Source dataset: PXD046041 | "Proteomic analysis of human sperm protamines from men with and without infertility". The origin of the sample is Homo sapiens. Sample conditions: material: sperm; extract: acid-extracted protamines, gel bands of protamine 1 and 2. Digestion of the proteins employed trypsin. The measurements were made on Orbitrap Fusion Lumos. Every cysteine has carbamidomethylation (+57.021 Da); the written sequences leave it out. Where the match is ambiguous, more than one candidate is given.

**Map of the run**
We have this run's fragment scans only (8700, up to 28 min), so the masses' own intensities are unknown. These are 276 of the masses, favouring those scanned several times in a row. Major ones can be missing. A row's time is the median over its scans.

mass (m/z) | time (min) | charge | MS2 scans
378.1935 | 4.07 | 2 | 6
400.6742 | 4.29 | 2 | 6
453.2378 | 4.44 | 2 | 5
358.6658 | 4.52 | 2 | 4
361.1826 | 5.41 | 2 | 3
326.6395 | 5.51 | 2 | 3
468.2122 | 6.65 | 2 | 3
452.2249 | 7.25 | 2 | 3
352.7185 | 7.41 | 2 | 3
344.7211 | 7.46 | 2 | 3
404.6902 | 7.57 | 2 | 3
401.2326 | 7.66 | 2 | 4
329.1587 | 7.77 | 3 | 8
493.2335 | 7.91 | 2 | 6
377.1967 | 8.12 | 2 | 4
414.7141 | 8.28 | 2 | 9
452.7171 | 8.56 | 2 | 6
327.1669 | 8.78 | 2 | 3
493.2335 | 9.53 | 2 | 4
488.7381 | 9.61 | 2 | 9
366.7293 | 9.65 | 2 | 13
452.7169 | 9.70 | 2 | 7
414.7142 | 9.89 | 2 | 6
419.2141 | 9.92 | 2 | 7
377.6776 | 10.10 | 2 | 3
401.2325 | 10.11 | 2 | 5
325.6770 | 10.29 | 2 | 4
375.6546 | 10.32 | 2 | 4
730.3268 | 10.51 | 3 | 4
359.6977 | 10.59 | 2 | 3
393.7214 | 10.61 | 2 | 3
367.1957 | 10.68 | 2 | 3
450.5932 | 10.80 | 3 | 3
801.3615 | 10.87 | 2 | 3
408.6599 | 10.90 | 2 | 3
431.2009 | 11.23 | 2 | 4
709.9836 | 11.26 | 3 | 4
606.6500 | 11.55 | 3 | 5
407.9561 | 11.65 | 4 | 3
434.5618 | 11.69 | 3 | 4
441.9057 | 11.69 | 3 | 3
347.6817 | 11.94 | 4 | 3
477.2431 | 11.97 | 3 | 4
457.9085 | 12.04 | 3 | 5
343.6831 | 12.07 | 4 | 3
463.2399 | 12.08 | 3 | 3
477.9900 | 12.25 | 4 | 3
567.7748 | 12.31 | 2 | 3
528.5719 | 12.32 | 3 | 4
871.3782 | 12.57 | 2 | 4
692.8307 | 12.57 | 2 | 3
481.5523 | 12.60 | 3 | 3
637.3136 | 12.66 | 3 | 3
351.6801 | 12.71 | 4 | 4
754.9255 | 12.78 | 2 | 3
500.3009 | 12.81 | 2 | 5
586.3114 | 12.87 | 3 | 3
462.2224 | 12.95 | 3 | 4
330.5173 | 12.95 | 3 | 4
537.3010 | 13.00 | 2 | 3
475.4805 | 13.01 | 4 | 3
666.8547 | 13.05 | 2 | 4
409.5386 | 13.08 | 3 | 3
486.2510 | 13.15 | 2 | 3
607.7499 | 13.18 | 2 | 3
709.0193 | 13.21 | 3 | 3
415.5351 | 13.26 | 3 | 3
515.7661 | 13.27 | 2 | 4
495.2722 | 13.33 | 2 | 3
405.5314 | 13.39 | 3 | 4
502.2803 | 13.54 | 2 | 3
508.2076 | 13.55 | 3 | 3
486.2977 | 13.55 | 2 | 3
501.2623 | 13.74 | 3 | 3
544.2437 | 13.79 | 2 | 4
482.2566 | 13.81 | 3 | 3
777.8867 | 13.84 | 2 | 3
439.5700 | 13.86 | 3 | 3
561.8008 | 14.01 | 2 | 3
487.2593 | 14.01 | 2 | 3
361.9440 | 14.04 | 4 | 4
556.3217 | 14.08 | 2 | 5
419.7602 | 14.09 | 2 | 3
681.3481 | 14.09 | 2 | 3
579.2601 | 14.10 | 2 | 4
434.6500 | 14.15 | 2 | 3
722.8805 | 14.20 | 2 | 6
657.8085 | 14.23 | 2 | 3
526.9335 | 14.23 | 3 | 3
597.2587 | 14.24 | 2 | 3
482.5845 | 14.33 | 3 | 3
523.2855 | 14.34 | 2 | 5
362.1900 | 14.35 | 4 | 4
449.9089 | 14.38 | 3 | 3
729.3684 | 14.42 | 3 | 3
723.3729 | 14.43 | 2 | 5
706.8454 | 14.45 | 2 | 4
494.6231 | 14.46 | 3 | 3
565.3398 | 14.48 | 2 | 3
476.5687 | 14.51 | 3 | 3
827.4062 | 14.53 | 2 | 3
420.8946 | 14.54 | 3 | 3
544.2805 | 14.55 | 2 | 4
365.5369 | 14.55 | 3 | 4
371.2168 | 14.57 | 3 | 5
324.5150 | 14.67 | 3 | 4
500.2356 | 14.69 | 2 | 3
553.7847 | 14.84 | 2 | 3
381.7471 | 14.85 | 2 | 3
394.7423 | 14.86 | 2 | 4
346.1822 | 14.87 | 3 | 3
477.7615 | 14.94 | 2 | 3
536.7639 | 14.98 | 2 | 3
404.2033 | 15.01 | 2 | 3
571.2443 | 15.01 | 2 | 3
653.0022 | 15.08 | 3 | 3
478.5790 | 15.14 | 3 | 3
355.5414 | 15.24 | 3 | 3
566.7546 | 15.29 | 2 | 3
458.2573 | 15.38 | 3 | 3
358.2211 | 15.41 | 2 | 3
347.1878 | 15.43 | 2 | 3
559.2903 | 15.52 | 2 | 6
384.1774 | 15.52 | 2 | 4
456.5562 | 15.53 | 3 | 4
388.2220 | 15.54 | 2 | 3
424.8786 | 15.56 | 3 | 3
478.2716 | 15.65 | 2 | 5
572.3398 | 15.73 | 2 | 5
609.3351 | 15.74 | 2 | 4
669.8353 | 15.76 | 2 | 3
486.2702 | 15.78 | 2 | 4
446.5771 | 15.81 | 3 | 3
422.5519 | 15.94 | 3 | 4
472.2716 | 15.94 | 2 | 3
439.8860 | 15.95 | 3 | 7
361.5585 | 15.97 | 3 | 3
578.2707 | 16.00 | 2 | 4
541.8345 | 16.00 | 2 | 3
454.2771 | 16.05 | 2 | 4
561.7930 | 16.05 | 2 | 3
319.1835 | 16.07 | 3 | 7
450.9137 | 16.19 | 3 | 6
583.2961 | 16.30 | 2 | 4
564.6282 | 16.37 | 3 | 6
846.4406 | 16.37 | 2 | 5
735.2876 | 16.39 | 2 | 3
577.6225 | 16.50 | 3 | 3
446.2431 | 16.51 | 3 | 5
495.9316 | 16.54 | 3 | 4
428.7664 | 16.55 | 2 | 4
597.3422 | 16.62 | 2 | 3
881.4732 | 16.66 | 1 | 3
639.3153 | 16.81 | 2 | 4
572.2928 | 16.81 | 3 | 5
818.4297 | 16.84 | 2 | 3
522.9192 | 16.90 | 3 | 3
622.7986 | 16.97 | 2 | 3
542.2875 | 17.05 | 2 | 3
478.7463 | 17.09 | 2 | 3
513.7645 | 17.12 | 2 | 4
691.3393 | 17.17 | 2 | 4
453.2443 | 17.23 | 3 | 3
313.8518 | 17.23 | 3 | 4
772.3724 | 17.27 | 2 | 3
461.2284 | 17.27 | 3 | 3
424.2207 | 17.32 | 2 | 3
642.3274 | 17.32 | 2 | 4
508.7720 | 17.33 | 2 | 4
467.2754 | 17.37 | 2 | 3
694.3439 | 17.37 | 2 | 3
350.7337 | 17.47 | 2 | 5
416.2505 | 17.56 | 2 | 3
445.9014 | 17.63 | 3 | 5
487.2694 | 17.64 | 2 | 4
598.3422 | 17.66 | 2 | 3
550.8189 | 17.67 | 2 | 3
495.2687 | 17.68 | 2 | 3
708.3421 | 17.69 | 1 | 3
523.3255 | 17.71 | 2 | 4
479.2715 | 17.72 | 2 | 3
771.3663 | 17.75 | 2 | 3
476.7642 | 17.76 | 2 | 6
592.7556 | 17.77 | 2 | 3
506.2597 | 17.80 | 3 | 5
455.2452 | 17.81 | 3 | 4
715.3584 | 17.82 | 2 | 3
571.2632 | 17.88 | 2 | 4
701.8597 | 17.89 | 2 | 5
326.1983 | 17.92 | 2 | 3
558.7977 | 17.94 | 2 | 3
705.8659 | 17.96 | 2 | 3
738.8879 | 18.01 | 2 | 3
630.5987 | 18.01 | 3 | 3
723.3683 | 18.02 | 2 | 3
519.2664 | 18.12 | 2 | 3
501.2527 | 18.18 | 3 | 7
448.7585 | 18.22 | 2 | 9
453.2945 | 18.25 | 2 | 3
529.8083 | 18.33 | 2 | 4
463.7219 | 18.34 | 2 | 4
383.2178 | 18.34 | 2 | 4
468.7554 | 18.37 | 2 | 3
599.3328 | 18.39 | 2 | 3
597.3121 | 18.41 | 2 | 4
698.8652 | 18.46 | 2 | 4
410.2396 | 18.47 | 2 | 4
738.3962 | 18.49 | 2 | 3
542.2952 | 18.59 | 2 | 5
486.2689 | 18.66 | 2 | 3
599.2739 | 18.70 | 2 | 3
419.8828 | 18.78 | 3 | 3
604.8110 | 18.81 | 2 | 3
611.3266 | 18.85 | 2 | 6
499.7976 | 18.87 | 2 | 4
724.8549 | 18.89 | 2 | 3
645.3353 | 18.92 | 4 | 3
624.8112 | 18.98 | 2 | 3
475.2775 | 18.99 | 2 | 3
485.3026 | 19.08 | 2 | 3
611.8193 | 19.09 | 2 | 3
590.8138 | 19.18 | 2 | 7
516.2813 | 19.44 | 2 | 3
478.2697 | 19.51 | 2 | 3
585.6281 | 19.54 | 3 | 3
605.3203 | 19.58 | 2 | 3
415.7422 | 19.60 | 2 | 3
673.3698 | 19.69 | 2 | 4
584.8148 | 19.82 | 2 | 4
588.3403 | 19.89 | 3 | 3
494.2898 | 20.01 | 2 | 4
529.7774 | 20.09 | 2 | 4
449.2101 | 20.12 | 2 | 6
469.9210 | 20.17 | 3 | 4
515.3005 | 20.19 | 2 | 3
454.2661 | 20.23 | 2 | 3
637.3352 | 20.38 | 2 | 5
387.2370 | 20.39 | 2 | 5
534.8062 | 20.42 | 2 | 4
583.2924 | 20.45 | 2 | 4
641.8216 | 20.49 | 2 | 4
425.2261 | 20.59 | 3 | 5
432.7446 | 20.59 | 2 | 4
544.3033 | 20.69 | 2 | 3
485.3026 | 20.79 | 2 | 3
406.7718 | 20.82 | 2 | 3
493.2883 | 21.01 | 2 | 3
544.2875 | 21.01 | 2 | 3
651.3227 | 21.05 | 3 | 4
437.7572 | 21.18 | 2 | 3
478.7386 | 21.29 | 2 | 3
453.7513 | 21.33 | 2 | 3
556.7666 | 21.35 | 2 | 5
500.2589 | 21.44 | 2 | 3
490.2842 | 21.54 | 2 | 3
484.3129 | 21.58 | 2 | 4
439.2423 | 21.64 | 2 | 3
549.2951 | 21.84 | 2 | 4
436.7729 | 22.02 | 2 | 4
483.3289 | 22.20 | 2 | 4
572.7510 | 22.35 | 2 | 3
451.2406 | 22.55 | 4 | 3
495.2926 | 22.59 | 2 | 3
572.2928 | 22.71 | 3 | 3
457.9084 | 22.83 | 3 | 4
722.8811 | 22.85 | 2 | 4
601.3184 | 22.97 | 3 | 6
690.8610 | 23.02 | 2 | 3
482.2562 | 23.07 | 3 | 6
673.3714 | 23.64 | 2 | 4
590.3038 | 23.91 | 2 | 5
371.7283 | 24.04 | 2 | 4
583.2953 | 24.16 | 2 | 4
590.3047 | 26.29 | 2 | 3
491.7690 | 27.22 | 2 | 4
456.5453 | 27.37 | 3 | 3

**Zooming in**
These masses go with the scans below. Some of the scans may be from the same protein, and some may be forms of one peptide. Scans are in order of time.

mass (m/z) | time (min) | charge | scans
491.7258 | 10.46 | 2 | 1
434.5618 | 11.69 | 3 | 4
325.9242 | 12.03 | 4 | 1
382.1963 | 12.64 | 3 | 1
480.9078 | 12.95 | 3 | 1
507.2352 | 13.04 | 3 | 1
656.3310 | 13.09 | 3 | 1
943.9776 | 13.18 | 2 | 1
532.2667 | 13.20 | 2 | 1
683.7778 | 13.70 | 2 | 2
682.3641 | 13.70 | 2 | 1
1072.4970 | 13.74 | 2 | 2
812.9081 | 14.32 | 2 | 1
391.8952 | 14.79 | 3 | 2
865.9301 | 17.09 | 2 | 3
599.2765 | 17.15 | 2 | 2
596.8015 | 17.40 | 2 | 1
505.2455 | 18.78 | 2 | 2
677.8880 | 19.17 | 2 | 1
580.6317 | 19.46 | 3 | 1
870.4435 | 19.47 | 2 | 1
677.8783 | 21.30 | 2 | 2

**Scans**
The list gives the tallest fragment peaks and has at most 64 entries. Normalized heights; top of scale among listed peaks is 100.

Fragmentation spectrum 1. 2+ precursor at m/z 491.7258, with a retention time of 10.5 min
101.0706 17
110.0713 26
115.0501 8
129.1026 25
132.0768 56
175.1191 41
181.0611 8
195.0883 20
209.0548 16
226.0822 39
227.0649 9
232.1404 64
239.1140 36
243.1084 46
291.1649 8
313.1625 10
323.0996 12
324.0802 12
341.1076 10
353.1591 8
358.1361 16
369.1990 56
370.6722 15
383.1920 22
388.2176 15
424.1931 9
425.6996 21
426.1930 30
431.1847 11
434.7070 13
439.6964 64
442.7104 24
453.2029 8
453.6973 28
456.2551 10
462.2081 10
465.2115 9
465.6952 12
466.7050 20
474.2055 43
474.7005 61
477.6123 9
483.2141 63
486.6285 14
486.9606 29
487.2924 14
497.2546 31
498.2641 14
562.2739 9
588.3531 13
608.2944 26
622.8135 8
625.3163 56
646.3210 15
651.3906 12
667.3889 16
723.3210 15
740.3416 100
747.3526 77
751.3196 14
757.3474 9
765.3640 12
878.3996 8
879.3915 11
Fragment annotation: 175.1191 (y1 +R); 232.1404 (y2 +G); 369.1990 (y3 +H); 497.2546 (y4 +Q); 625.3163 (y5 +Q); 313.1625 (y5²⁺); 740.3416 (y6 +D); 370.6722 (y6²⁺); 434.7070 (y7²⁺ +Q); 243.1084 (b2 +NQ); 358.1361 (b3 +D); 751.3196 (b6 +QQH); 608.2944 (y5-NH3); 723.3210 (y6-NH3); 425.6996 (y7-H2O²⁺); 426.1930 (y7-NH3²⁺); 226.0822 (b2-NH3); 341.1076 (b3-NH3); 483.2141 (precursor-NH3²⁺); 195.0883 (int. HG); 101.0706 (imm(Q)); 110.0713 (imm(H))
Putative peptide: NQDQQHGR
Reliability: high
Protein: Semenogelin-1 (SEMG1, P04279)

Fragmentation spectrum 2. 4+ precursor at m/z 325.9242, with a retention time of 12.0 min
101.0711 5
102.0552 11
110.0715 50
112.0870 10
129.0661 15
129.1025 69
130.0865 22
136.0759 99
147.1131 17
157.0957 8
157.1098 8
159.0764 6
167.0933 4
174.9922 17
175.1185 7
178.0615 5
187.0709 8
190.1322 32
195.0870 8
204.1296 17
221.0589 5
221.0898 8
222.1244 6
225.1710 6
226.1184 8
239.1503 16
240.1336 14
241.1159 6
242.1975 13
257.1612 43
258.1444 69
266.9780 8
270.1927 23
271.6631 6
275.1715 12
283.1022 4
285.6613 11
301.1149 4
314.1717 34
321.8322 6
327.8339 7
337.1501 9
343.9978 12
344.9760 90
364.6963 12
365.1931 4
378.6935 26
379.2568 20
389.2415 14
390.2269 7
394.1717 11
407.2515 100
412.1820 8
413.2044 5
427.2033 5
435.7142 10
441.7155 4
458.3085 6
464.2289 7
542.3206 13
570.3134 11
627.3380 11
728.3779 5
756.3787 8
Fragment annotation: 147.1131 (y1 +K); 275.1715 (y2 +Q); 270.1927 (b2 +RL); 407.2515 (b3 +H); 204.1296 (b3²⁺); 570.3134 (b4 +Y); 285.6613 (b4²⁺); 627.3380 (b5 +G); 314.1717 (b5²⁺); 756.3787 (b6 +E); 378.6935 (b6²⁺); 435.7142 (b7²⁺ +N); 464.2289 (b8²⁺ +G); 129.1025 (y1-H2O); 130.0865 (y1-NH3); 257.1612 (y2-H2O); 258.1444 (y2-NH3); 389.2415 (b3-H2O); 390.2269 (b3-NH3); 427.2033 (b7-NH3²⁺); 242.1975 (a2); 379.2568 (a3); 542.3206 (a4); 157.0957 (int. GV); 159.0764 (int. GE-CO); 187.0709 (int. GE); 283.1022 (int. GEN-H2O); 301.1149 (int. GEN); 101.0711 (imm(Q)); 102.0552 (imm(E)); 110.0715 (imm(H)); 112.0870 (imm(R-NH3)); 136.0759 (imm(Y))
Putative peptide: RLHYGENGVQK
Reliability: high
Protein: Semenogelin-1 (SEMG1, P04279)

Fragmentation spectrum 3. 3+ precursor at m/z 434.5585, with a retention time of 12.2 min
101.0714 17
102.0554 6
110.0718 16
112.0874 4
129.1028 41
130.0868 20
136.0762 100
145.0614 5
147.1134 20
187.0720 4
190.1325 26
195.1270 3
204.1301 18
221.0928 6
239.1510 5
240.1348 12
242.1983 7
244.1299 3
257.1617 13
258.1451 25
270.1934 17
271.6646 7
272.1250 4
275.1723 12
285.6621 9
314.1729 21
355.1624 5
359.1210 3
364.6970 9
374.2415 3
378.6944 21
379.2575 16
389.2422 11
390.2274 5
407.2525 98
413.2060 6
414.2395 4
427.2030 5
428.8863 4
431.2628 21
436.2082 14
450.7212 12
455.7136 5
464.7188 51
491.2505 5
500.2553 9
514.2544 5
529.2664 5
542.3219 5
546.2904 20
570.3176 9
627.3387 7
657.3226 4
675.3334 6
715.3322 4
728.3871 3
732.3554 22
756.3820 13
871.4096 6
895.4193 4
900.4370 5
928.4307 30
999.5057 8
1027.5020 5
Relative to scan 2, this peptide measures about 0.99 Da heavier. Recurring here: scan 2's b4, b4²⁺, b5, b5²⁺, b6, b6²⁺, y1 and y2. Shifted by that mass, divided by the ion's charge: scan 2's b7²⁺ to 436.2082, b8²⁺ to 464.7188.
Fragment annotation: 147.1134 (y1 +K); 275.1723 (y2 +Q); 374.2415 (y3 +V); 431.2628 (y4 +G); 546.2904 (y5 +N(deam)); 675.3334 (y6 +E); 732.3554 (y7 +G); 895.4193 (y8 +Y); 270.1934 (b2 +RL); 407.2525 (b3 +H); 204.1301 (b3²⁺); 570.3176 (b4 +Y); 285.6621 (b4²⁺); 627.3387 (b5 +G); 314.1729 (b5²⁺); 756.3820 (b6 +E); 378.6944 (b6²⁺); 871.4096 (b7 +N(deam)); 436.2082 (b7²⁺); 928.4307 (b8 +G); 464.7188 (b8²⁺); 1027.5020 (b9 +V); 514.2544 (b9²⁺); 129.1028 (y1-H2O); 130.0868 (y1-NH3); 257.1617 (y2-H2O); 258.1451 (y2-NH3); 414.2395 (y4-NH3); 529.2664 (y5-NH3); 657.3226 (y6-H2O); 715.3322 (y7-NH3); 389.2422 (b3-H2O); 390.2274 (b3-NH3); 195.1270 (b3-H2O²⁺); 427.2030 (b7-H2O²⁺); 455.7136 (b8-H2O²⁺); 242.1983 (a2); 379.2575 (a3); 542.3219 (a4); 728.3871 (a6); 900.4370 (a8); 999.5057 (a9); 428.8863 (precursor-NH3³⁺); 187.0720 (int. GE); 221.0928 (int. YG); 272.1250 (int. N(deam)GV); 359.1210 (int. GEN(deam)G); 101.0714 (imm(Q)); 102.0554 (imm(E)); 110.0718 (imm(H)); 112.0874 (imm(R-NH3)); 136.0762 (imm(Y))
Putative peptide: RLHYGEN(deam)GVQK
Reliability: high
Protein: Semenogelin-1 (SEMG1, P04279)

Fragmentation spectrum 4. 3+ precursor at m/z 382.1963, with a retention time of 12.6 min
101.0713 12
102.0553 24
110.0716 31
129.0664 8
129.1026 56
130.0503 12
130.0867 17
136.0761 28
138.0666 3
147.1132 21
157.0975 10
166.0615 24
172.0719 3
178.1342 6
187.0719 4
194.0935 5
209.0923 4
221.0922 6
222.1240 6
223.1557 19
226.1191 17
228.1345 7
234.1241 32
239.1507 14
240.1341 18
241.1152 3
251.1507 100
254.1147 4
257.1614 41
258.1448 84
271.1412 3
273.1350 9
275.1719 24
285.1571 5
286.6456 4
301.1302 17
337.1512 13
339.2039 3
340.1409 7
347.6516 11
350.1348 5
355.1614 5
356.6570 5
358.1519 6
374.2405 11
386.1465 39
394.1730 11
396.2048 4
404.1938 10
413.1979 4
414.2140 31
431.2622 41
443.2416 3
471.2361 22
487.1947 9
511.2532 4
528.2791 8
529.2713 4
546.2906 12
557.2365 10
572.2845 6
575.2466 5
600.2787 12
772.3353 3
Compared with scan 2, this peptide measures about 156.10 Da lighter. Shared peaks include that scan's y1 and y2. Shifted by that mass: that scan's b3 to 251.1507 (b2 here), b4 to 414.2140 (b3 here), b5 to 471.2361 (b4 here), b6 to 600.2787 (b5 here).
Fragment annotation: 147.1132 (y1 +K); 275.1719 (y2 +Q); 374.2405 (y3 +V); 431.2622 (y4 +G); 251.1507 (b2 +LH); 414.2140 (b3 +Y); 471.2361 (b4 +G); 600.2787 (b5 +E); 129.1026 (y1-H2O); 130.0867 (y1-NH3); 257.1614 (y2-H2O); 258.1448 (y2-NH3); 528.2791 (y5-NH3); 396.2048 (b3-H2O); 223.1557 (a2); 443.2416 (a4); 572.2845 (a5); 157.0975 (int. GV); 172.0719 (int. NG); 187.0719 (int. GE); 221.0922 (int. YG); 228.1345 (int. VQ); 271.1412 (int. NGV); 273.1350 (int. HY-CO); 285.1571 (int. GVQ); 301.1302 (int. HY); 350.1348 (int. YGE); 358.1519 (int. HYG); 487.1947 (int. HYGE); 101.0713 (imm(Q)); 102.0553 (imm(E)); 110.0716 (imm(H)); 136.0761 (imm(Y))
Putative peptide: LHYGENGVQK
Reliability: high
Protein: Semenogelin-1 (SEMG1, P04279)

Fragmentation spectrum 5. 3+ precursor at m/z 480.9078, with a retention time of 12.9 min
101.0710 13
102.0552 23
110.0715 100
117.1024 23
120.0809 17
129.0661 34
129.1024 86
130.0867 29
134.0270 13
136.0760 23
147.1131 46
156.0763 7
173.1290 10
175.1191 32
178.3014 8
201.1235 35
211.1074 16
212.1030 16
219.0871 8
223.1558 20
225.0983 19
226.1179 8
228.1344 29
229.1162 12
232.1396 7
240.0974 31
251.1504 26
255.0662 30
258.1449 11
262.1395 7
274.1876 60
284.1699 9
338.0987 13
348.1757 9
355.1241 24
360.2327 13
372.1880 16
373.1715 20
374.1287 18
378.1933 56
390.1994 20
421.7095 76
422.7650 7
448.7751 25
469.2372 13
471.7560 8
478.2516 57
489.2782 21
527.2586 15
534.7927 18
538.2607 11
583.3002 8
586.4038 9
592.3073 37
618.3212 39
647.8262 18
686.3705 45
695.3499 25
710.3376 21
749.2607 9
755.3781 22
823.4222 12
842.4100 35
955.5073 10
Fragment annotation: 175.1191 (y1 +R); 232.1396 (y2 +G); 360.2327 (y3 +K); 489.2782 (y4 +Q(deam)); 618.3212 (y5 +E); 755.3781 (y6 +H); 378.1933 (y6²⁺); 842.4100 (y7 +S); 421.7095 (y7²⁺); 478.2516 (y8²⁺ +L); 534.7927 (y9²⁺ +L); 592.3073 (y10²⁺ +D); 583.3002 (y10-H2O²⁺); 647.8262 (y11-NH3²⁺); 240.0974 (b2-H2O); 355.1241 (b3-H2O); 102.0552 (a1); 173.1290 (int. LS-CO); 201.1235 (int. LS); 225.0983 (int. SH); 229.1162 (int. DL); 258.1449 (int. Q(deam)K); 101.0710 (imm(Q)); 110.0715 (imm(H))
Putative peptide: EQDLLSHEQ(deam)KGR
Reliability: high
Protein: Semenogelin-1 (SEMG1, P04279)

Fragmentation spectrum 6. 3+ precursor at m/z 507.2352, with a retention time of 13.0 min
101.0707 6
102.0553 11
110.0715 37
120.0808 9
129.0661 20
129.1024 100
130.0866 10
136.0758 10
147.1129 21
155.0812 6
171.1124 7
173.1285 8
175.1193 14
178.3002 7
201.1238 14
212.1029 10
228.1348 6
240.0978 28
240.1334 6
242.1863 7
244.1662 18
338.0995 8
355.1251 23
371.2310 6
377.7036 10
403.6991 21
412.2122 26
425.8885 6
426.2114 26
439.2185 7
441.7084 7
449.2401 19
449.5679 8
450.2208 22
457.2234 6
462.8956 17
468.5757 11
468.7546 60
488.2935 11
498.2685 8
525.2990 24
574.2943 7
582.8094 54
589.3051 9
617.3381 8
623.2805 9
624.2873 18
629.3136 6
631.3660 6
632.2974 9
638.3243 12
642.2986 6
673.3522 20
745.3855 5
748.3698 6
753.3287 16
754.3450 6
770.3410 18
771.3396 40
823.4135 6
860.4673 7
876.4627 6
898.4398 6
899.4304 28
Fragment annotation: 175.1193 (y1 +R); 488.2935 (y4 +QKG); 617.3381 (y5 +E); 377.7036 (y6²⁺ +H); 574.2943 (y9²⁺ +LLS(ph)); 823.4135 (y7-H3PO4); 412.2122 (y7-H3PO4²⁺); 468.7546 (y8-H3PO4²⁺); 525.2990 (y9-H3PO4²⁺); 582.8094 (y10-H3PO4²⁺); 623.2805 (y10-NH3²⁺); 240.0978 (b2-H2O); 355.1251 (b3-H2O); 102.0553 (a1); 101.0707 (imm(Q)); 110.0715 (imm(H))
Putative peptide: EQDLLS(ph)HEQKGR
Reliability: high
Protein: Semenogelin-1 (SEMG1, P04279)

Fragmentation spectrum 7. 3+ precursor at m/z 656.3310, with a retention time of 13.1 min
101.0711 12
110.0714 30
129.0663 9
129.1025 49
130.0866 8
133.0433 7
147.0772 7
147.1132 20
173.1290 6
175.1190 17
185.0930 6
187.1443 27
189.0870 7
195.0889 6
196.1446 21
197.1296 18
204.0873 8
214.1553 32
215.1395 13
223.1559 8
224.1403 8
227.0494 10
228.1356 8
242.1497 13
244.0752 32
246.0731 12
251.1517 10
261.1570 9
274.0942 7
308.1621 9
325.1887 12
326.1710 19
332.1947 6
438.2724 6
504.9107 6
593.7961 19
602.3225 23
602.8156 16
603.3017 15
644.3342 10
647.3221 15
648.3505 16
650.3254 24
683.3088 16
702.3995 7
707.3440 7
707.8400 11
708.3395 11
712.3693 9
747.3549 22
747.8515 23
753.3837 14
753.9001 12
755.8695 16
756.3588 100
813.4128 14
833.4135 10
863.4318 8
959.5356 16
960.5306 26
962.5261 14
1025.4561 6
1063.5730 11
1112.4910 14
Fragment annotation: 147.1132 (y1 +K); 261.1570 (y2 +N); 332.1947 (y3 +A); 813.4128 (y7); 707.8400 (y12²⁺); 756.3588 (y13²⁺ +P); 863.4318 (y15²⁺ +TI); 242.1497 (b2 +QI); 129.1025 (y1-H2O); 130.0866 (y1-NH3); 747.3549 (y13-H2O²⁺); 747.8515 (y13-NH3²⁺); 224.1403 (b2-H2O); 325.1887 (b3-H2O); 326.1710 (b3-NH3); 438.2724 (b4-H2O); 101.0711 (a1); 214.1553 (a2); 650.3254 (precursor-H2O³⁺); 110.0714 (imm(H)); 708.3395 (y12²⁺ isotope)
Putative peptide: QITIPSQEQEHSQ(deam)KANK
Reliability: medium
Also possible: QITIPSQEQ(deam)EHSQKANK, very low; QITIPSQ(deam)EQEHSQKANK, very low
The doubt is over which residue is modified.
Protein: Semenogelin-1 (SEMG1, P04279)

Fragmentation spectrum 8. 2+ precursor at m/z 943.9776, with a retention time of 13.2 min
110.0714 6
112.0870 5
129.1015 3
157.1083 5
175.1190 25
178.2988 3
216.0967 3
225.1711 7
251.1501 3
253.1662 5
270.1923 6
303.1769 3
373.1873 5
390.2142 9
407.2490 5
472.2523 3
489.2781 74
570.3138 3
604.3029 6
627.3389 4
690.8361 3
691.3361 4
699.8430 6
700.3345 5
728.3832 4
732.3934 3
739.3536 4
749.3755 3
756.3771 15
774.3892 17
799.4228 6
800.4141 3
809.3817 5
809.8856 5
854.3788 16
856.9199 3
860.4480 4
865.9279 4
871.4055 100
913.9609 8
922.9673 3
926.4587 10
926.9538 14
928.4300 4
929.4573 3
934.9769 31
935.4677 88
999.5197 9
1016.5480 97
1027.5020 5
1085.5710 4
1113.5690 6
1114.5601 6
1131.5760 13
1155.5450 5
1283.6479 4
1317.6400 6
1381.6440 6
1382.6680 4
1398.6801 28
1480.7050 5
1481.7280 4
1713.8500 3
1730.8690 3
Relative to scan 3, the neutral mass is about 585.29 Da heavier. Recurring here: that scan's b2, b3, b4, b5, b6, b7, b8 and b9. Shifted by that mass: scan 3's y1 to 732.3934 (y6 here), y2 to 860.4480 (y7 here), y4 to 1016.5480 (y9 here), y5 to 1131.5760 (y10 here), y7 to 1317.6400 (y12 here).
Fragment annotation: 175.1190 (y1 +R); 303.1769 (y2 +Q); 390.2142 (y3 +S); 489.2781 (y4 +V); 604.3029 (y5 +D); 732.3934 (y6 +K); 860.4480 (y7 +Q); 1016.5480 (y9 +GV); 1131.5760 (y10 +N(deam)); 1317.6400 (y12 +GE); 1480.7050 (y13 +Y); 809.3817 (y14²⁺ +H); 865.9279 (y15²⁺ +L); 270.1923 (b2 +RL); 407.2490 (b3 +H); 570.3138 (b4 +Y); 627.3389 (b5 +G); 756.3771 (b6 +E); 871.4055 (b7 +N(deam)); 928.4300 (b8 +G); 1027.5020 (b9 +V); 1155.5450 (b10 +Q); 1283.6479 (b11 +K); 1398.6801 (b12 +D); 699.8430 (b12²⁺); 749.3755 (b13²⁺ +V); 856.9199 (b15²⁺ +SQ); 157.1083 (y1-H2O); 373.1873 (y3-NH3); 472.2523 (y4-NH3); 999.5197 (y9-NH3); 1113.5690 (y10-H2O); 1114.5601 (y10-NH3); 253.1662 (b2-NH3); 739.3536 (b6-NH3); 854.3788 (b7-NH3); 1381.6440 (b12-NH3); 690.8361 (b12-H2O²⁺); 691.3361 (b12-NH3²⁺); 728.3832 (a6); 934.9769 (precursor-H2O²⁺); 935.4677 (precursor-NH3²⁺); 216.0967 (int. SQ); 251.1501 (int. LH); 110.0714 (imm(H)); 112.0870 (imm(R-NH3)); 809.8856 (y14²⁺ isotope)
Putative peptide: RLHYGEN(deam)GVQKDVSQR
Reliability: high
Protein: Semenogelin-1 (SEMG1, P04279)

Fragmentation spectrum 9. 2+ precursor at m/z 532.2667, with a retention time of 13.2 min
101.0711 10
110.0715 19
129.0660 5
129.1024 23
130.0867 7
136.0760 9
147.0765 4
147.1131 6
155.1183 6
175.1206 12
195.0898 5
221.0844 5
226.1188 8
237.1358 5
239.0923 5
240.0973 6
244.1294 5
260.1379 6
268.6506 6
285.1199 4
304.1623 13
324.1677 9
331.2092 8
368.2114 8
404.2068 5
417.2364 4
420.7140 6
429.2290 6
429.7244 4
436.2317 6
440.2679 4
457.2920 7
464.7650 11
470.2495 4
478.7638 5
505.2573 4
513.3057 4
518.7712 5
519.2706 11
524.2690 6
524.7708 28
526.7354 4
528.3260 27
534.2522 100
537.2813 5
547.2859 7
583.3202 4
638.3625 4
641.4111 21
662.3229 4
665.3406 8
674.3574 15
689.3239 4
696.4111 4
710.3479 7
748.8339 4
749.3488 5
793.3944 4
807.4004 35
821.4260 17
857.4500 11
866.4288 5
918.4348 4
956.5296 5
Fragment annotation: 175.1206 (y1 +R); 331.2092 (y3 +GV); 547.2859 (y5 +TD); 710.3479 (y6 +Y); 807.4004 (y7 +P); 404.2068 (y7²⁺); 918.4348 (y8-NH3); 240.0973 (b2-NH3); 101.0711 (a1); 136.0760 (imm(Y))
Putative peptide: QQPYTDGVR
Reliability: fairly high
Protein: Junction plakoglobin (JUP, P14923)

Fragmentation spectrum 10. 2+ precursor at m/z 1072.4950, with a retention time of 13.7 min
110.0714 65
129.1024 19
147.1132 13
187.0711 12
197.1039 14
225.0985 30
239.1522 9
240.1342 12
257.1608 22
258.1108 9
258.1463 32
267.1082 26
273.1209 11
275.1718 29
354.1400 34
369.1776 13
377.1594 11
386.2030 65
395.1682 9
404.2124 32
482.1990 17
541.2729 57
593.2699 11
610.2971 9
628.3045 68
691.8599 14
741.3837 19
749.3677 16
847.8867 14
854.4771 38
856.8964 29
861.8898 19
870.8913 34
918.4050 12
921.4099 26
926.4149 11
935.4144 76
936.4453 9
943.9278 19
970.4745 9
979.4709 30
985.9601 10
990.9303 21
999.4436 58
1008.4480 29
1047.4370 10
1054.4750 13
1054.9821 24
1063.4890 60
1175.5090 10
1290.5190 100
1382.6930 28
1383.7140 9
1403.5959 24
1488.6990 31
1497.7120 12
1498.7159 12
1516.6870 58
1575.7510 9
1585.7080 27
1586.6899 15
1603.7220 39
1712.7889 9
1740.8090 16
Fragment annotation: 147.1132 (y1 +K); 275.1718 (y2 +Q); 404.2124 (y3 +E); 541.2729 (y4 +H); 628.3045 (y5 +S); 741.3837 (y6 +L); 854.4771 (y7 +L); 1382.6930 (y11); 691.8599 (y11²⁺); 1497.7120 (y12 +N(deam)); 749.3677 (y12²⁺); 979.4709 (y17²⁺); 187.0711 (b2 +GE); 918.4050 (b9); 1047.4370 (b10 +E); 1175.5090 (b11 +Q); 1290.5190 (b12 +D); 1403.5959 (b13 +L); 1516.6870 (b14 +L); 1603.7220 (b15 +S); 1740.8090 (b16 +H); 870.8913 (b16²⁺); 935.4144 (b17²⁺ +E); 999.4436 (b18²⁺ +Q); 129.1024 (y1-H2O); 257.1608 (y2-H2O); 258.1463 (y2-NH3); 386.2030 (y3-H2O); 610.2971 (y5-H2O); 970.4745 (y17-H2O²⁺); 1585.7080 (b15-H2O); 1586.6899 (b15-NH3); 861.8898 (b16-H2O²⁺); 926.4149 (b17-H2O²⁺); 990.9303 (b18-NH3²⁺); 1488.6990 (a14); 1712.7889 (a16); 1063.4890 (precursor-H2O²⁺); 197.1039 (int. SH-CO); 225.0985 (int. SH); 258.1108 (int. EQ); 267.1082 (int. HE); 273.1209 (int. SGQ); 354.1400 (int. SHE); 377.1594 (int. HEQ-H2O); 395.1682 (int. HEQ); 482.1990 (int. SHEQ); 110.0714 (imm(H)); 1498.7159 (y12 isotope)
Putative peptide: GESGQSTN(deam)REQDLLSHEQK
Reliability: high
Protein: Semenogelin-1 (SEMG1, P04279)

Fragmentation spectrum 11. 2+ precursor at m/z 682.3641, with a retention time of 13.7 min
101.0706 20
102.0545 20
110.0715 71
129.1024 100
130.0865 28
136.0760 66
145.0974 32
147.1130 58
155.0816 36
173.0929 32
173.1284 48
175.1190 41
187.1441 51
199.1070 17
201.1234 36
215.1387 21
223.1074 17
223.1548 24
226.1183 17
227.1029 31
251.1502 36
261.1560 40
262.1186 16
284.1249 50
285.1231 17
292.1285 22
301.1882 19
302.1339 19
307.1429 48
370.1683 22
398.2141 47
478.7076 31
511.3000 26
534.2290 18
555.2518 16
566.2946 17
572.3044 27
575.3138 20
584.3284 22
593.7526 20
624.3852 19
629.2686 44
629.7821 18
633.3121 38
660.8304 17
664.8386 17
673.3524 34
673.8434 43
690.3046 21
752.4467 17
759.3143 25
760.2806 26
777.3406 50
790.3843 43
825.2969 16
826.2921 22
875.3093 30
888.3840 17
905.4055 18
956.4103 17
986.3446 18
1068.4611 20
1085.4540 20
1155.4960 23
Fragment annotation: 147.1130 (y1 +K); 301.1882 (y3 +PG); 572.3044 (y6 +PSS); 215.1387 (b2 +TI); 129.1024 (y1-H2O); 130.0865 (y1-NH3); 566.2946 (y11-H2O²⁺); 187.1441 (a2); 673.3524 (precursor-H2O²⁺); 673.8434 (precursor-NH3²⁺)
Putative peptide: TISNTFKPSSPGK
Reliability: fairly high
Protein: Cilia-and flagella-associated protein 96 (CFAP96, A7E2U8)

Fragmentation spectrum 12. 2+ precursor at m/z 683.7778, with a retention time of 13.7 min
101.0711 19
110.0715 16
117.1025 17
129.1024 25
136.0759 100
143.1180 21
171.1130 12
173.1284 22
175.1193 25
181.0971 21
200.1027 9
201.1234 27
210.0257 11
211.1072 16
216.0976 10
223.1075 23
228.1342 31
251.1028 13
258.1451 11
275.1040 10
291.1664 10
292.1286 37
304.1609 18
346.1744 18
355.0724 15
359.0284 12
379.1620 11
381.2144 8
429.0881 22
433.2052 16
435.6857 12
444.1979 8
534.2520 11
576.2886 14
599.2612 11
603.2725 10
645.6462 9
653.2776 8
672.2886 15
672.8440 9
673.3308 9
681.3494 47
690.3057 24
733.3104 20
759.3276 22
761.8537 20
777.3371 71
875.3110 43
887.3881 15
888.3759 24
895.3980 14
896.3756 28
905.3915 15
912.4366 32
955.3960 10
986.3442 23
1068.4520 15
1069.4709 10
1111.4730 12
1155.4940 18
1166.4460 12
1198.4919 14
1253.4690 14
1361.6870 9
Fragment annotation: 175.1193 (y1 +R); 304.1609 (y2 +E); 433.2052 (y3 +E); 534.2520 (y4 +T); 875.3110 (y7 +SSS(ph)); 1166.4460 (y9 +YQ); 1253.4690 (y10 +S); 201.1234 (b2 +IS); 603.2725 (y5-H3PO4); 690.3057 (y6-H3PO4); 777.3371 (y7-H3PO4); 905.3915 (y8-H3PO4); 986.3442 (y8-NH3); 1068.4520 (y9-H3PO4); 1155.4940 (y10-H3PO4); 346.1744 (b3-H2O); 173.1284 (a2); 379.1620 (int. SYQ); 101.0711 (imm(Q)); 136.0759 (imm(Y))
Putative peptide: ISYQSSS(ph)TEER
Reliability: fairly high
Also possible: ISYQSS(ph)STEER, very low
The doubt is over which residue is modified.
Protein: Semenogelin-1 (SEMG1, P04279) (or a close relative)

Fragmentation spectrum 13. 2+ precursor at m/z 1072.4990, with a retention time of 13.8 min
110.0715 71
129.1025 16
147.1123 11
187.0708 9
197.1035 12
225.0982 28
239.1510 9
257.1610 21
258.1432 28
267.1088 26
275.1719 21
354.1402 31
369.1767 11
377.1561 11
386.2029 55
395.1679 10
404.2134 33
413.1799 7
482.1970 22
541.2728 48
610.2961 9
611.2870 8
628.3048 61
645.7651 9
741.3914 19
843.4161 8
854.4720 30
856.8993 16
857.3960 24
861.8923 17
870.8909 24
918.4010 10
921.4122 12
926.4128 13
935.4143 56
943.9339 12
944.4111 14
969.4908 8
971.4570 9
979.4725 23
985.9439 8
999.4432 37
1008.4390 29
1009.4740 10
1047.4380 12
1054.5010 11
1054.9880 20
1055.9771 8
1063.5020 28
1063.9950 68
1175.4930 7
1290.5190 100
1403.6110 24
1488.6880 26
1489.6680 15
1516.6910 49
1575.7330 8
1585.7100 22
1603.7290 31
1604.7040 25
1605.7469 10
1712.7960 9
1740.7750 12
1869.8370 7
Same precursor as scan 10 and at about the same time. Shared peaks include scan 10's y1, y2, y3, y4, y5, y6, y7 and y17²⁺.
Fragment annotation: 147.1123 (y1 +K); 275.1719 (y2 +Q); 404.2134 (y3 +E); 541.2728 (y4 +H); 628.3048 (y5 +S); 741.3914 (y6 +L); 854.4720 (y7 +L); 969.4908 (y8 +D); 843.4161 (y14²⁺); 979.4725 (y17²⁺ +SGQ); 187.0708 (b2 +GE); 918.4010 (b9); 1047.4380 (b10 +E); 1175.4930 (b11 +Q); 1290.5190 (b12 +D); 645.7651 (b12²⁺); 1403.6110 (b13 +L); 1516.6910 (b14 +L); 1603.7290 (b15 +S); 1740.7750 (b16 +H); 870.8909 (b16²⁺); 1869.8370 (b17 +E); 935.4143 (b17²⁺); 999.4432 (b18²⁺ +Q); 129.1025 (y1-H2O); 257.1610 (y2-H2O); 258.1432 (y2-NH3); 386.2029 (y3-H2O); 610.2961 (y5-H2O); 611.2870 (y5-NH3); 1585.7100 (b15-H2O); 861.8923 (b16-H2O²⁺); 926.4128 (b17-H2O²⁺); 1488.6880 (a14); 1575.7330 (a15); 1063.5020 (precursor-H2O²⁺); 1063.9950 (precursor-NH3²⁺); 197.1035 (int. SH-CO); 225.0982 (int. SH); 267.1088 (int. HE); 354.1402 (int. SHE); 377.1561 (int. HEQ-H2O); 395.1679 (int. HEQ); 482.1970 (int. SHEQ); 110.0715 (imm(H))
Putative peptide: GESGQSTN(deam)REQDLLSHEQK
Reliability: medium
Also possible: GESGQ(deam)STNREQDLLSHEQK, very low
The doubt is over which residue is modified.
Protein: Semenogelin-1 (SEMG1, P04279)

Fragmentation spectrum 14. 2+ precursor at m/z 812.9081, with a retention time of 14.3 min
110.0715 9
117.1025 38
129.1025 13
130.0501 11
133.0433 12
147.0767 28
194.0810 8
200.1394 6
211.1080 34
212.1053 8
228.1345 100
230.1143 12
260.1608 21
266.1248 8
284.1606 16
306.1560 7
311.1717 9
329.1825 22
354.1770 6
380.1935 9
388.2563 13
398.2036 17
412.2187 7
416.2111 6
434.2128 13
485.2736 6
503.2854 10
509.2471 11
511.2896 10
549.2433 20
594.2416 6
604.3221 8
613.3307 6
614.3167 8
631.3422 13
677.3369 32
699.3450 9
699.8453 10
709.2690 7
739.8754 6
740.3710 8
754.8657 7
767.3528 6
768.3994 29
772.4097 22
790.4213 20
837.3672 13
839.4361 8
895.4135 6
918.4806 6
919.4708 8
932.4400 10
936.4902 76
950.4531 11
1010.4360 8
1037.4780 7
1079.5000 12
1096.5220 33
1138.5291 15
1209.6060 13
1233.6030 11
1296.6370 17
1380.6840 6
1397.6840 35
Fragment annotation: 147.0767 (y1 +Q); 260.1608 (y2 +L); 388.2563 (y3 +K); 503.2854 (y4 +D); 631.3422 (y5 +Q); 768.3994 (y6 +H); 839.4361 (y7 +A); 936.4902 (y8 +P); 1096.5220 (y9 +C); 1209.6060 (y10 +L); 1296.6370 (y11 +S); 1397.6840 (y12 +T); 699.3450 (y12²⁺); 228.1345 (b2 +VQ); 329.1825 (b3 +T); 416.2111 (b4 +S); 739.8754 (b13²⁺); 130.0501 (y1-NH3); 485.2736 (y4-H2O); 613.3307 (y5-H2O); 614.3167 (y5-NH3); 918.4806 (y8-H2O); 919.4708 (y8-NH3); 1079.5000 (y9-NH3); 754.8657 (y13-NH3²⁺); 211.1080 (b2-NH3); 311.1717 (b3-H2O); 398.2036 (b4-H2O); 511.2896 (b5-H2O); 200.1394 (a2); 212.1053 (int. QT-H2O); 230.1143 (int. QT); 266.1248 (int. HQ); 306.1560 (int. PAH); 434.2128 (int. PAHQ); 509.2471 (int. HQDK); 549.2433 (int. PAHQD); 677.3369 (int. PAHQDK); 110.0715 (imm(H)); 133.0433 (imm(C(cam))); 699.8453 (y12²⁺ isotope); 740.3710 (b13²⁺ isotope)
Putative peptide: VQTSLCPAHQDKLQ
Reliability: high
Protein: Semenogelin-1 (SEMG1, P04279)

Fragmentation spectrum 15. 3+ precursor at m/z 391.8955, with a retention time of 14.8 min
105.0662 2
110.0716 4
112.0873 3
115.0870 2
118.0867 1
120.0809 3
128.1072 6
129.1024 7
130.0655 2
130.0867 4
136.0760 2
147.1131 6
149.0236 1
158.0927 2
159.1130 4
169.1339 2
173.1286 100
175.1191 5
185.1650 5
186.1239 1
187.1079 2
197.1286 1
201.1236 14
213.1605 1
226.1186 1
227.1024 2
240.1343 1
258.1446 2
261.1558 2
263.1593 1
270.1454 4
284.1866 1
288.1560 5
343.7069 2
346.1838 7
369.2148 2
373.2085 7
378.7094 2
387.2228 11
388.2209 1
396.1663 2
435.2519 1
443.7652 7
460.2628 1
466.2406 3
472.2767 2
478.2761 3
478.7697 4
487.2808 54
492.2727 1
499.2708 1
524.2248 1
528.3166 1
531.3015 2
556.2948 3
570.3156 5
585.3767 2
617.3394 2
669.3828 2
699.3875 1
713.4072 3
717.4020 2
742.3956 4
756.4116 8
Fragment annotation: 288.1560 (y3 +ATP); 472.2767 (y5 +AI); 201.1236 (b2 +IS); 270.1454 (y3-H2O); 173.1286 (a2); 373.2085 (int. TLSA)
Putative peptide: ISLSTLSAIATP
Reliability: very low
Protein: Sperm microtubule associated protein 2-like (SPMAP2L, P0DJG4), if the peptide is right

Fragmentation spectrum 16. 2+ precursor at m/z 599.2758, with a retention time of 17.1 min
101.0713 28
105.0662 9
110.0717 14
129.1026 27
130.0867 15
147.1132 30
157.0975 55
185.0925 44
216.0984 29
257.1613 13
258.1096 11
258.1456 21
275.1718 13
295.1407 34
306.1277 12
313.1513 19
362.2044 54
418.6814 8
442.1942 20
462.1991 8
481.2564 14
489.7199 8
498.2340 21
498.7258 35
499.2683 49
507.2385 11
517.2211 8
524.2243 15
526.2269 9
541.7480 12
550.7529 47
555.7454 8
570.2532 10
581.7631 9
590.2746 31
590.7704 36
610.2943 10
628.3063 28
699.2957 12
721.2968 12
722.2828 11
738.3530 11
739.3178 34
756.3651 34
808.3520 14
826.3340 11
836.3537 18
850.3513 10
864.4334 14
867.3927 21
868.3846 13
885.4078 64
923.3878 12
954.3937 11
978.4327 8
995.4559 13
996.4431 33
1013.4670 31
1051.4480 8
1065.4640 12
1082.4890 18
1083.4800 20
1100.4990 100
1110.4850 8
Fragment annotation: 147.1132 (y1 +K); 275.1718 (y2 +Q); 362.2044 (y3 +S); 499.2683 (y4 +H); 628.3063 (y5 +E); 756.3651 (y6 +Q); 885.4078 (y7 +E); 1013.4670 (y8 +Q); 507.2385 (y8²⁺); 1100.4990 (y9 +S); 550.7529 (y9²⁺); 185.0925 (b2 +PS); 313.1513 (b3 +Q); 442.1942 (b4 +E); 570.2532 (b5 +Q); 699.2957 (b6 +E); 836.3537 (b7 +H); 418.6814 (b7²⁺); 923.3878 (b8 +S); 462.1991 (b8²⁺); 1051.4480 (b9 +Q); 526.2269 (b9²⁺); 129.1026 (y1-H2O); 130.0867 (y1-NH3); 257.1613 (y2-H2O); 258.1456 (y2-NH3); 481.2564 (y4-H2O); 610.2943 (y5-H2O); 738.3530 (y6-H2O); 867.3927 (y7-H2O); 868.3846 (y7-NH3); 995.4559 (y8-H2O); 996.4431 (y8-NH3); 498.2340 (y8-H2O²⁺); 498.7258 (y8-NH3²⁺); 1082.4890 (y9-H2O); 1083.4800 (y9-NH3); 541.7480 (y9-H2O²⁺); 295.1407 (b3-H2O); 517.2211 (b9-H2O²⁺); 157.0975 (a2); 590.2746 (precursor-H2O²⁺); 590.7704 (precursor-NH3²⁺); 216.0984 (int. SQ); 258.1096 (int. QE); 101.0713 (imm(Q)); 110.0717 (imm(H))
Putative peptide: PSQEQEHSQK
Reliability: high
Protein: Semenogelin-1 (SEMG1, P04279)

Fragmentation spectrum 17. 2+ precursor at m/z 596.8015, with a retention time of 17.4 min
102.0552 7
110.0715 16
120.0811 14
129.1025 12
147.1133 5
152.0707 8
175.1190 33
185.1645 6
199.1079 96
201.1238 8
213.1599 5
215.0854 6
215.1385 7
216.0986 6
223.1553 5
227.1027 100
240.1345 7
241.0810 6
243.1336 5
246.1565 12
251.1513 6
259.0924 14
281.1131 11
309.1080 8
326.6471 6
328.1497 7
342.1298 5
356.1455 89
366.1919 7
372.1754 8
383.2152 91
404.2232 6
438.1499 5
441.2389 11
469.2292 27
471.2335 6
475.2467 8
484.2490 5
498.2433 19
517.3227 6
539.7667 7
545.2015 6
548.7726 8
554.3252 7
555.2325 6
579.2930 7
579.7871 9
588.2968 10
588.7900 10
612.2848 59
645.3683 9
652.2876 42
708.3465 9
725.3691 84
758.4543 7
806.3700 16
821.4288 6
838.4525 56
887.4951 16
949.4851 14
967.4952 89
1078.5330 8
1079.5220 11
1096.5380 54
Fragment annotation: no assignments
Putative peptide: no confident match

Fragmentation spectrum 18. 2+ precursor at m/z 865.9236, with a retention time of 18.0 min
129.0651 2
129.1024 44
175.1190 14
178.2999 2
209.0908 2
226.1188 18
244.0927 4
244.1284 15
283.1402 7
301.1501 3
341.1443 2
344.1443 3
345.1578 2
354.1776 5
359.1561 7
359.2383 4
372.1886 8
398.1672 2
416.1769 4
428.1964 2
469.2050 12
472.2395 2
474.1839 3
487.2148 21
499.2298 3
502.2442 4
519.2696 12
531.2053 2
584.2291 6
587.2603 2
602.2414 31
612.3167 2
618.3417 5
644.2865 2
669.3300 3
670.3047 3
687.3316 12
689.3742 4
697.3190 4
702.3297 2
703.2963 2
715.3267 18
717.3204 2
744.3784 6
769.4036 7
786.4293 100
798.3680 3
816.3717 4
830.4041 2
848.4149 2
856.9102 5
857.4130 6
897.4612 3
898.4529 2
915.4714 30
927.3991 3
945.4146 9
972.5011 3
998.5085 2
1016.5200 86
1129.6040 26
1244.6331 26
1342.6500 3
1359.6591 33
Fragment annotation: 175.1190 (y1 +R); 359.2383 (y3 +AL); 519.2696 (y4 +C); 618.3417 (y5 +V); 689.3742 (y6 +A); 786.4293 (y7 +P); 915.4714 (y8 +E); 1016.5200 (y9 +T); 1129.6040 (y10 +I); 1244.6331 (y11 +D); 1359.6591 (y12 +D); 744.3784 (y13²⁺ +K); 830.4041 (y15²⁺ +GD); 129.0651 (b2 +AG); 244.0927 (b3 +D); 372.1886 (b4 +K); 487.2148 (b5 +D); 602.2414 (b6 +D); 715.3267 (b7 +I); 816.3717 (b8 +T); 945.4146 (b9 +E); 502.2442 (y4-NH3); 769.4036 (y7-NH3); 897.4612 (y8-H2O); 898.4529 (y8-NH3); 998.5085 (y9-H2O); 354.1776 (b4-H2O); 469.2050 (b5-H2O); 584.2291 (b6-H2O); 697.3190 (b7-H2O); 798.3680 (b8-H2O); 927.3991 (b9-H2O); 687.3316 (a7); 856.9102 (precursor-H2O²⁺); 857.4130 (precursor-NH3²⁺); 244.1284 (int. DK); 301.1501 (int. GDK); 344.1443 (int. DDI); 345.1578 (int. CAL); 359.1561 (int. DKD); 416.1769 (int. GDKD); 428.1964 (int. PAVC); 472.2395 (int. KDDI); 474.1839 (int. DKDD); 499.2298 (int. PAVCA); 612.3167 (int. PAVCAL)
Putative peptide: AGDKDDITEPAVCALR
Reliability: high
Protein: Junction plakoglobin (JUP, P14923)

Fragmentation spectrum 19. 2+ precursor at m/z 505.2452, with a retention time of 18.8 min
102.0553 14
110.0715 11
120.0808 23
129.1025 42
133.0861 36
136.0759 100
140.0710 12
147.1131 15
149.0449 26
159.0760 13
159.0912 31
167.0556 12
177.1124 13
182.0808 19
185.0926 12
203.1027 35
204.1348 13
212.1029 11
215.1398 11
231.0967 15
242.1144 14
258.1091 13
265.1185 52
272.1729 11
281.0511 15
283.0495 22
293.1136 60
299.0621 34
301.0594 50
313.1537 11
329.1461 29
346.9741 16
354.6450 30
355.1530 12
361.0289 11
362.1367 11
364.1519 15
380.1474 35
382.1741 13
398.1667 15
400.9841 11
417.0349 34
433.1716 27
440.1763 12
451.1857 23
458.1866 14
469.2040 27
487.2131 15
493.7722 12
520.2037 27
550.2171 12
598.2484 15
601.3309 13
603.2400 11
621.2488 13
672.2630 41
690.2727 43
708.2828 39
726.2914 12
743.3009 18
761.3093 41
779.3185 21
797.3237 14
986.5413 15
Fragment annotation: no assignments
Putative peptide: no peptide assigned

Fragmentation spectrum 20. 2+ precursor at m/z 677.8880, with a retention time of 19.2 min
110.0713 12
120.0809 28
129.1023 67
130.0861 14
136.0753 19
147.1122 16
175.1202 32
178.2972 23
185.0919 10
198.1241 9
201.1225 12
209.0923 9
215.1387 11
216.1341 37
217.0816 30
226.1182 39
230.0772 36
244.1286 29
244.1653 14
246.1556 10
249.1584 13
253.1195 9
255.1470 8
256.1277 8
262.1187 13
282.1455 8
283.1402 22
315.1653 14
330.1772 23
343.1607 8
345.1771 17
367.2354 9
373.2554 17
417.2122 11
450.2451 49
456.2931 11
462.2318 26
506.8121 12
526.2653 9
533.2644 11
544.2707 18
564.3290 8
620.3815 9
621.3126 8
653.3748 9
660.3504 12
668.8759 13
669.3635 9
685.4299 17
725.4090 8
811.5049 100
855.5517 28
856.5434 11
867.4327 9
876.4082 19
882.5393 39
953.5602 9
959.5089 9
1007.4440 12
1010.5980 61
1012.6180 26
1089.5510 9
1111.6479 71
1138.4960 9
Fragment annotation: 175.1202 (y1 +R); 373.2554 (y3 +VV); 811.5049 (y7); 882.5393 (y8 +A); 1010.5980 (y10 +GA); 1111.6479 (y11 +T); 620.3815 (y12²⁺ +K); 244.1286 (b2 +N(deam)K); 345.1771 (b3 +T); 544.2707 (b6 +GAA); 226.1182 (b2-H2O); 526.2653 (b6-H2O); 216.1341 (a2); 668.8759 (precursor-H2O²⁺)
Putative peptide: N(deam)KTGAAPIIDVVR
Reliability: high
Protein: Large ribosomal subunit protein uL15 (RPL27A, P46776)

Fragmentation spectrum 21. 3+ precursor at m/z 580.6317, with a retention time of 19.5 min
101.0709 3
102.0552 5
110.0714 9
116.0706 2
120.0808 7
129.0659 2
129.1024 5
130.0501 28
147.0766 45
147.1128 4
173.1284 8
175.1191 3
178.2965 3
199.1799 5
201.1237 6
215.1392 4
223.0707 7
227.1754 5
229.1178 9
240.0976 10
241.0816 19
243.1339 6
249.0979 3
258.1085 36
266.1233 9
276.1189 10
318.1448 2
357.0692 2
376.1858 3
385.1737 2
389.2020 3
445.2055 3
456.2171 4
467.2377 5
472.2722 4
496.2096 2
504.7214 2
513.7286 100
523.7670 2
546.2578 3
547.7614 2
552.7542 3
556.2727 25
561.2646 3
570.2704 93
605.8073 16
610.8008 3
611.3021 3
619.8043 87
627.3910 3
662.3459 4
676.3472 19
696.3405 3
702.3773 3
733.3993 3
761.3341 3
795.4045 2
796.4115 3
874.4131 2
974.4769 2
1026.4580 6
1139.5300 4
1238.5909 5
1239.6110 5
Fragment annotation: 147.0766 (y1 +Q); 276.1189 (y2 +E); 389.2020 (y3 +I); 266.1233 (b2 +HQ); 456.2171 (b9²⁺); 1026.4580 (b10 +D); 513.7286 (b10²⁺); 1139.5300 (b11 +I); 570.2704 (b11²⁺); 1238.5909 (b12 +V); 619.8043 (b12²⁺); 676.3472 (b13²⁺ +I); 129.0659 (y1-H2O); 130.0501 (y1-NH3); 258.1085 (y2-H2O); 249.0979 (b2-NH3); 385.1737 (b3-H2O); 504.7214 (b10-H2O²⁺); 561.2646 (b11-H2O²⁺); 610.8008 (b12-H2O²⁺); 199.1799 (int. II-CO); 201.1237 (int. LD-CO); 215.1392 (int. IE-CO); 227.1754 (int. II); 229.1178 (int. LD); 243.1339 (int. IE); 101.0709 (imm(Q)); 102.0552 (imm(E)); 110.0714 (imm(H)); 611.3021 (b12-H2O²⁺ isotope)
Putative peptide: HQHGSHGGLDIVIIEQ
Reliability: high
Protein: Semenogelin-1 (SEMG1, P04279)

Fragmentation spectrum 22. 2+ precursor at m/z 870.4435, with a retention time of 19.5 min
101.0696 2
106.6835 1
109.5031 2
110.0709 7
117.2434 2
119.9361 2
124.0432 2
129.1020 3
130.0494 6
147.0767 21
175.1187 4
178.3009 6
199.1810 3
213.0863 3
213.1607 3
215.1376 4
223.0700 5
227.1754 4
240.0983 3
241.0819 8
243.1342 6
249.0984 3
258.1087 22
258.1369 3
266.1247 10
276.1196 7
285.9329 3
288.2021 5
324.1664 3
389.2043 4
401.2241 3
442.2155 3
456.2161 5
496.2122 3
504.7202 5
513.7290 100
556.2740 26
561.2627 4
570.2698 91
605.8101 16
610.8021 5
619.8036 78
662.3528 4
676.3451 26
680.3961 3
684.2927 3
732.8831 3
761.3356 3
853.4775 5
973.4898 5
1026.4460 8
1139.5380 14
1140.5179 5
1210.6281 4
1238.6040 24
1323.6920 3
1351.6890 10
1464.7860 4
The same neutral mass as scan 21, at another charge and at about the same time. Recurring here: scan 21's b11, b11²⁺, b12, b12²⁺, b13²⁺, y1, y2 and y3.
Fragment annotation: 147.0767 (y1 +Q); 276.1196 (y2 +E); 389.2043 (y3 +I); 266.1247 (b2 +HQ); 684.2927 (b6); 456.2161 (b9²⁺ +GGL); 1026.4460 (b10 +D); 513.7290 (b10²⁺); 1139.5380 (b11 +I); 570.2698 (b11²⁺); 1238.6040 (b12 +V); 619.8036 (b12²⁺); 1351.6890 (b13 +I); 676.3451 (b13²⁺); 1464.7860 (b14 +I); 732.8831 (b14²⁺); 130.0494 (y1-NH3); 258.1087 (y2-H2O); 249.0984 (b2-NH3); 504.7202 (b10-H2O²⁺); 561.2627 (b11-H2O²⁺); 610.8021 (b12-H2O²⁺); 1323.6920 (a13); 199.1810 (int. II-CO); 213.1607 (int. IV); 215.1376 (int. IE-CO); 227.1754 (int. II); 243.1342 (int. IE); 101.0696 (imm(Q)); 110.0709 (imm(H))
Putative peptide: HQHGSHGGLDIVIIEQ
Reliability: high
Protein: Semenogelin-1 (SEMG1, P04279)

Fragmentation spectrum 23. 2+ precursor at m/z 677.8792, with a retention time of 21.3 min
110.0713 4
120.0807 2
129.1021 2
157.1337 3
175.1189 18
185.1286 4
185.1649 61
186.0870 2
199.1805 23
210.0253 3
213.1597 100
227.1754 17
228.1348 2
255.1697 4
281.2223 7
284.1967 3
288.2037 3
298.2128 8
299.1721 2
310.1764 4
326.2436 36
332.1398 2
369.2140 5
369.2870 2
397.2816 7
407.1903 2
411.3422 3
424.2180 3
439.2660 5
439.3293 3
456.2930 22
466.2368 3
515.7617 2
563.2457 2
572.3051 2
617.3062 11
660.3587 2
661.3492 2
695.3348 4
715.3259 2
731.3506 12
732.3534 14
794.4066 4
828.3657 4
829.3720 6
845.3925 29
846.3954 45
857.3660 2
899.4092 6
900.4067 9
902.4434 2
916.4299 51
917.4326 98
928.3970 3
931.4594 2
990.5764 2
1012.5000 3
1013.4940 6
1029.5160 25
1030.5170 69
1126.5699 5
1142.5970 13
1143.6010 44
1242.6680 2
Fragment annotation: 175.1189 (y1 +R); 288.2037 (y2 +L); 456.2930 (y4 +PA); 731.3506 (y6 +N(deam)C); 845.3925 (y7 +N); 916.4299 (y8 +A); 1029.5160 (y9 +L); 1142.5970 (y10 +I); 213.1597 (b2 +LV); 326.2436 (b3 +I); 439.3293 (b4 +L); 439.2660 (y4-NH3); 828.3657 (y7-NH3); 899.4092 (y8-NH3); 185.1649 (a2); 157.1337 (int. LA-CO); 185.1286 (int. LA); 186.0870 (int. AN); 199.1805 (int. IL-CO); 227.1754 (int. IL); 298.2128 (int. ILA); 299.1721 (int. LAN); 397.2816 (int. VILA)
Putative peptide: LVILANN(deam)CPALR
Reliability: high
Protein: Large ribosomal subunit protein eL30 (RPL30, P62888)

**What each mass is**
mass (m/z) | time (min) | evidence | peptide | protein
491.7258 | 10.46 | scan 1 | NQDQQHGR | SEMG1
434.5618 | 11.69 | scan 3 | RLHYGEN(deam)GVQK | SEMG1
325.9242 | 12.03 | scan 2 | RLHYGENGVQK | SEMG1
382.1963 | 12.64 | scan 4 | LHYGENGVQK | SEMG1
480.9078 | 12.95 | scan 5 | EQDLLSHEQ(deam)KGR | SEMG1
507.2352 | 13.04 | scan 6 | EQDLLS(ph)HEQKGR | SEMG1
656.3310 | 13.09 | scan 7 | QITIPSQEQEHSQ(deam)KANK (site uncertain) | SEMG1
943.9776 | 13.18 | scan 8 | RLHYGEN(deam)GVQKDVSQR | SEMG1
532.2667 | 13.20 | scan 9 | QQPYTDGVR | JUP
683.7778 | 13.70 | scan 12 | ISYQSSS(ph)TEER (site uncertain) | SEMG1 (or a close relative)
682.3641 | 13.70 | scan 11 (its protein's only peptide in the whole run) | TISNTFKPSSPGK | CFAP96 (rests on one peptide)
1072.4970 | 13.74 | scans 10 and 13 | GESGQSTN(deam)REQDLLSHEQK | SEMG1
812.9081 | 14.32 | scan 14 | VQTSLCPAHQDKLQ | SEMG1
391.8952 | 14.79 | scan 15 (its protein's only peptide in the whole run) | ISLSTLSAIATP (only a guess) | SPMAP2L, if the peptide is right (rests on one peptide)
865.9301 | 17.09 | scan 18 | AGDKDDITEPAVCALR | JUP
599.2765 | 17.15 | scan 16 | PSQEQEHSQK | SEMG1
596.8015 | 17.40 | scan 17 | unassigned | -
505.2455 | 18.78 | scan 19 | unassigned | -
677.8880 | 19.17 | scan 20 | N(deam)KTGAAPIIDVVR | RPL27A
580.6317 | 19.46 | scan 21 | HQHGSHGGLDIVIIEQ | SEMG1
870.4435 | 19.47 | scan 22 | HQHGSHGGLDIVIIEQ | SEMG1
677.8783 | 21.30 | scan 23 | LVILANN(deam)CPALR | RPL30

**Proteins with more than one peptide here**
- Scans 1, 2, 3, 4, 5, 6, 7, 8, 10, 12, 13, 14, 16, 21 and 22: 11 peptides of Semenogelin-1 (SEMG1, P04279). These scans cover residues 234-247, 274-281, 286-307, 329-345, 357-372 and 405-441 of its 462 residues. 1 of the peptides could also come from a close relative.
- Scans 9 and 18: 2 peptides of Junction plakoglobin (JUP, P14923). These scans cover residues 445-460 and 547-555 of its 745 residues.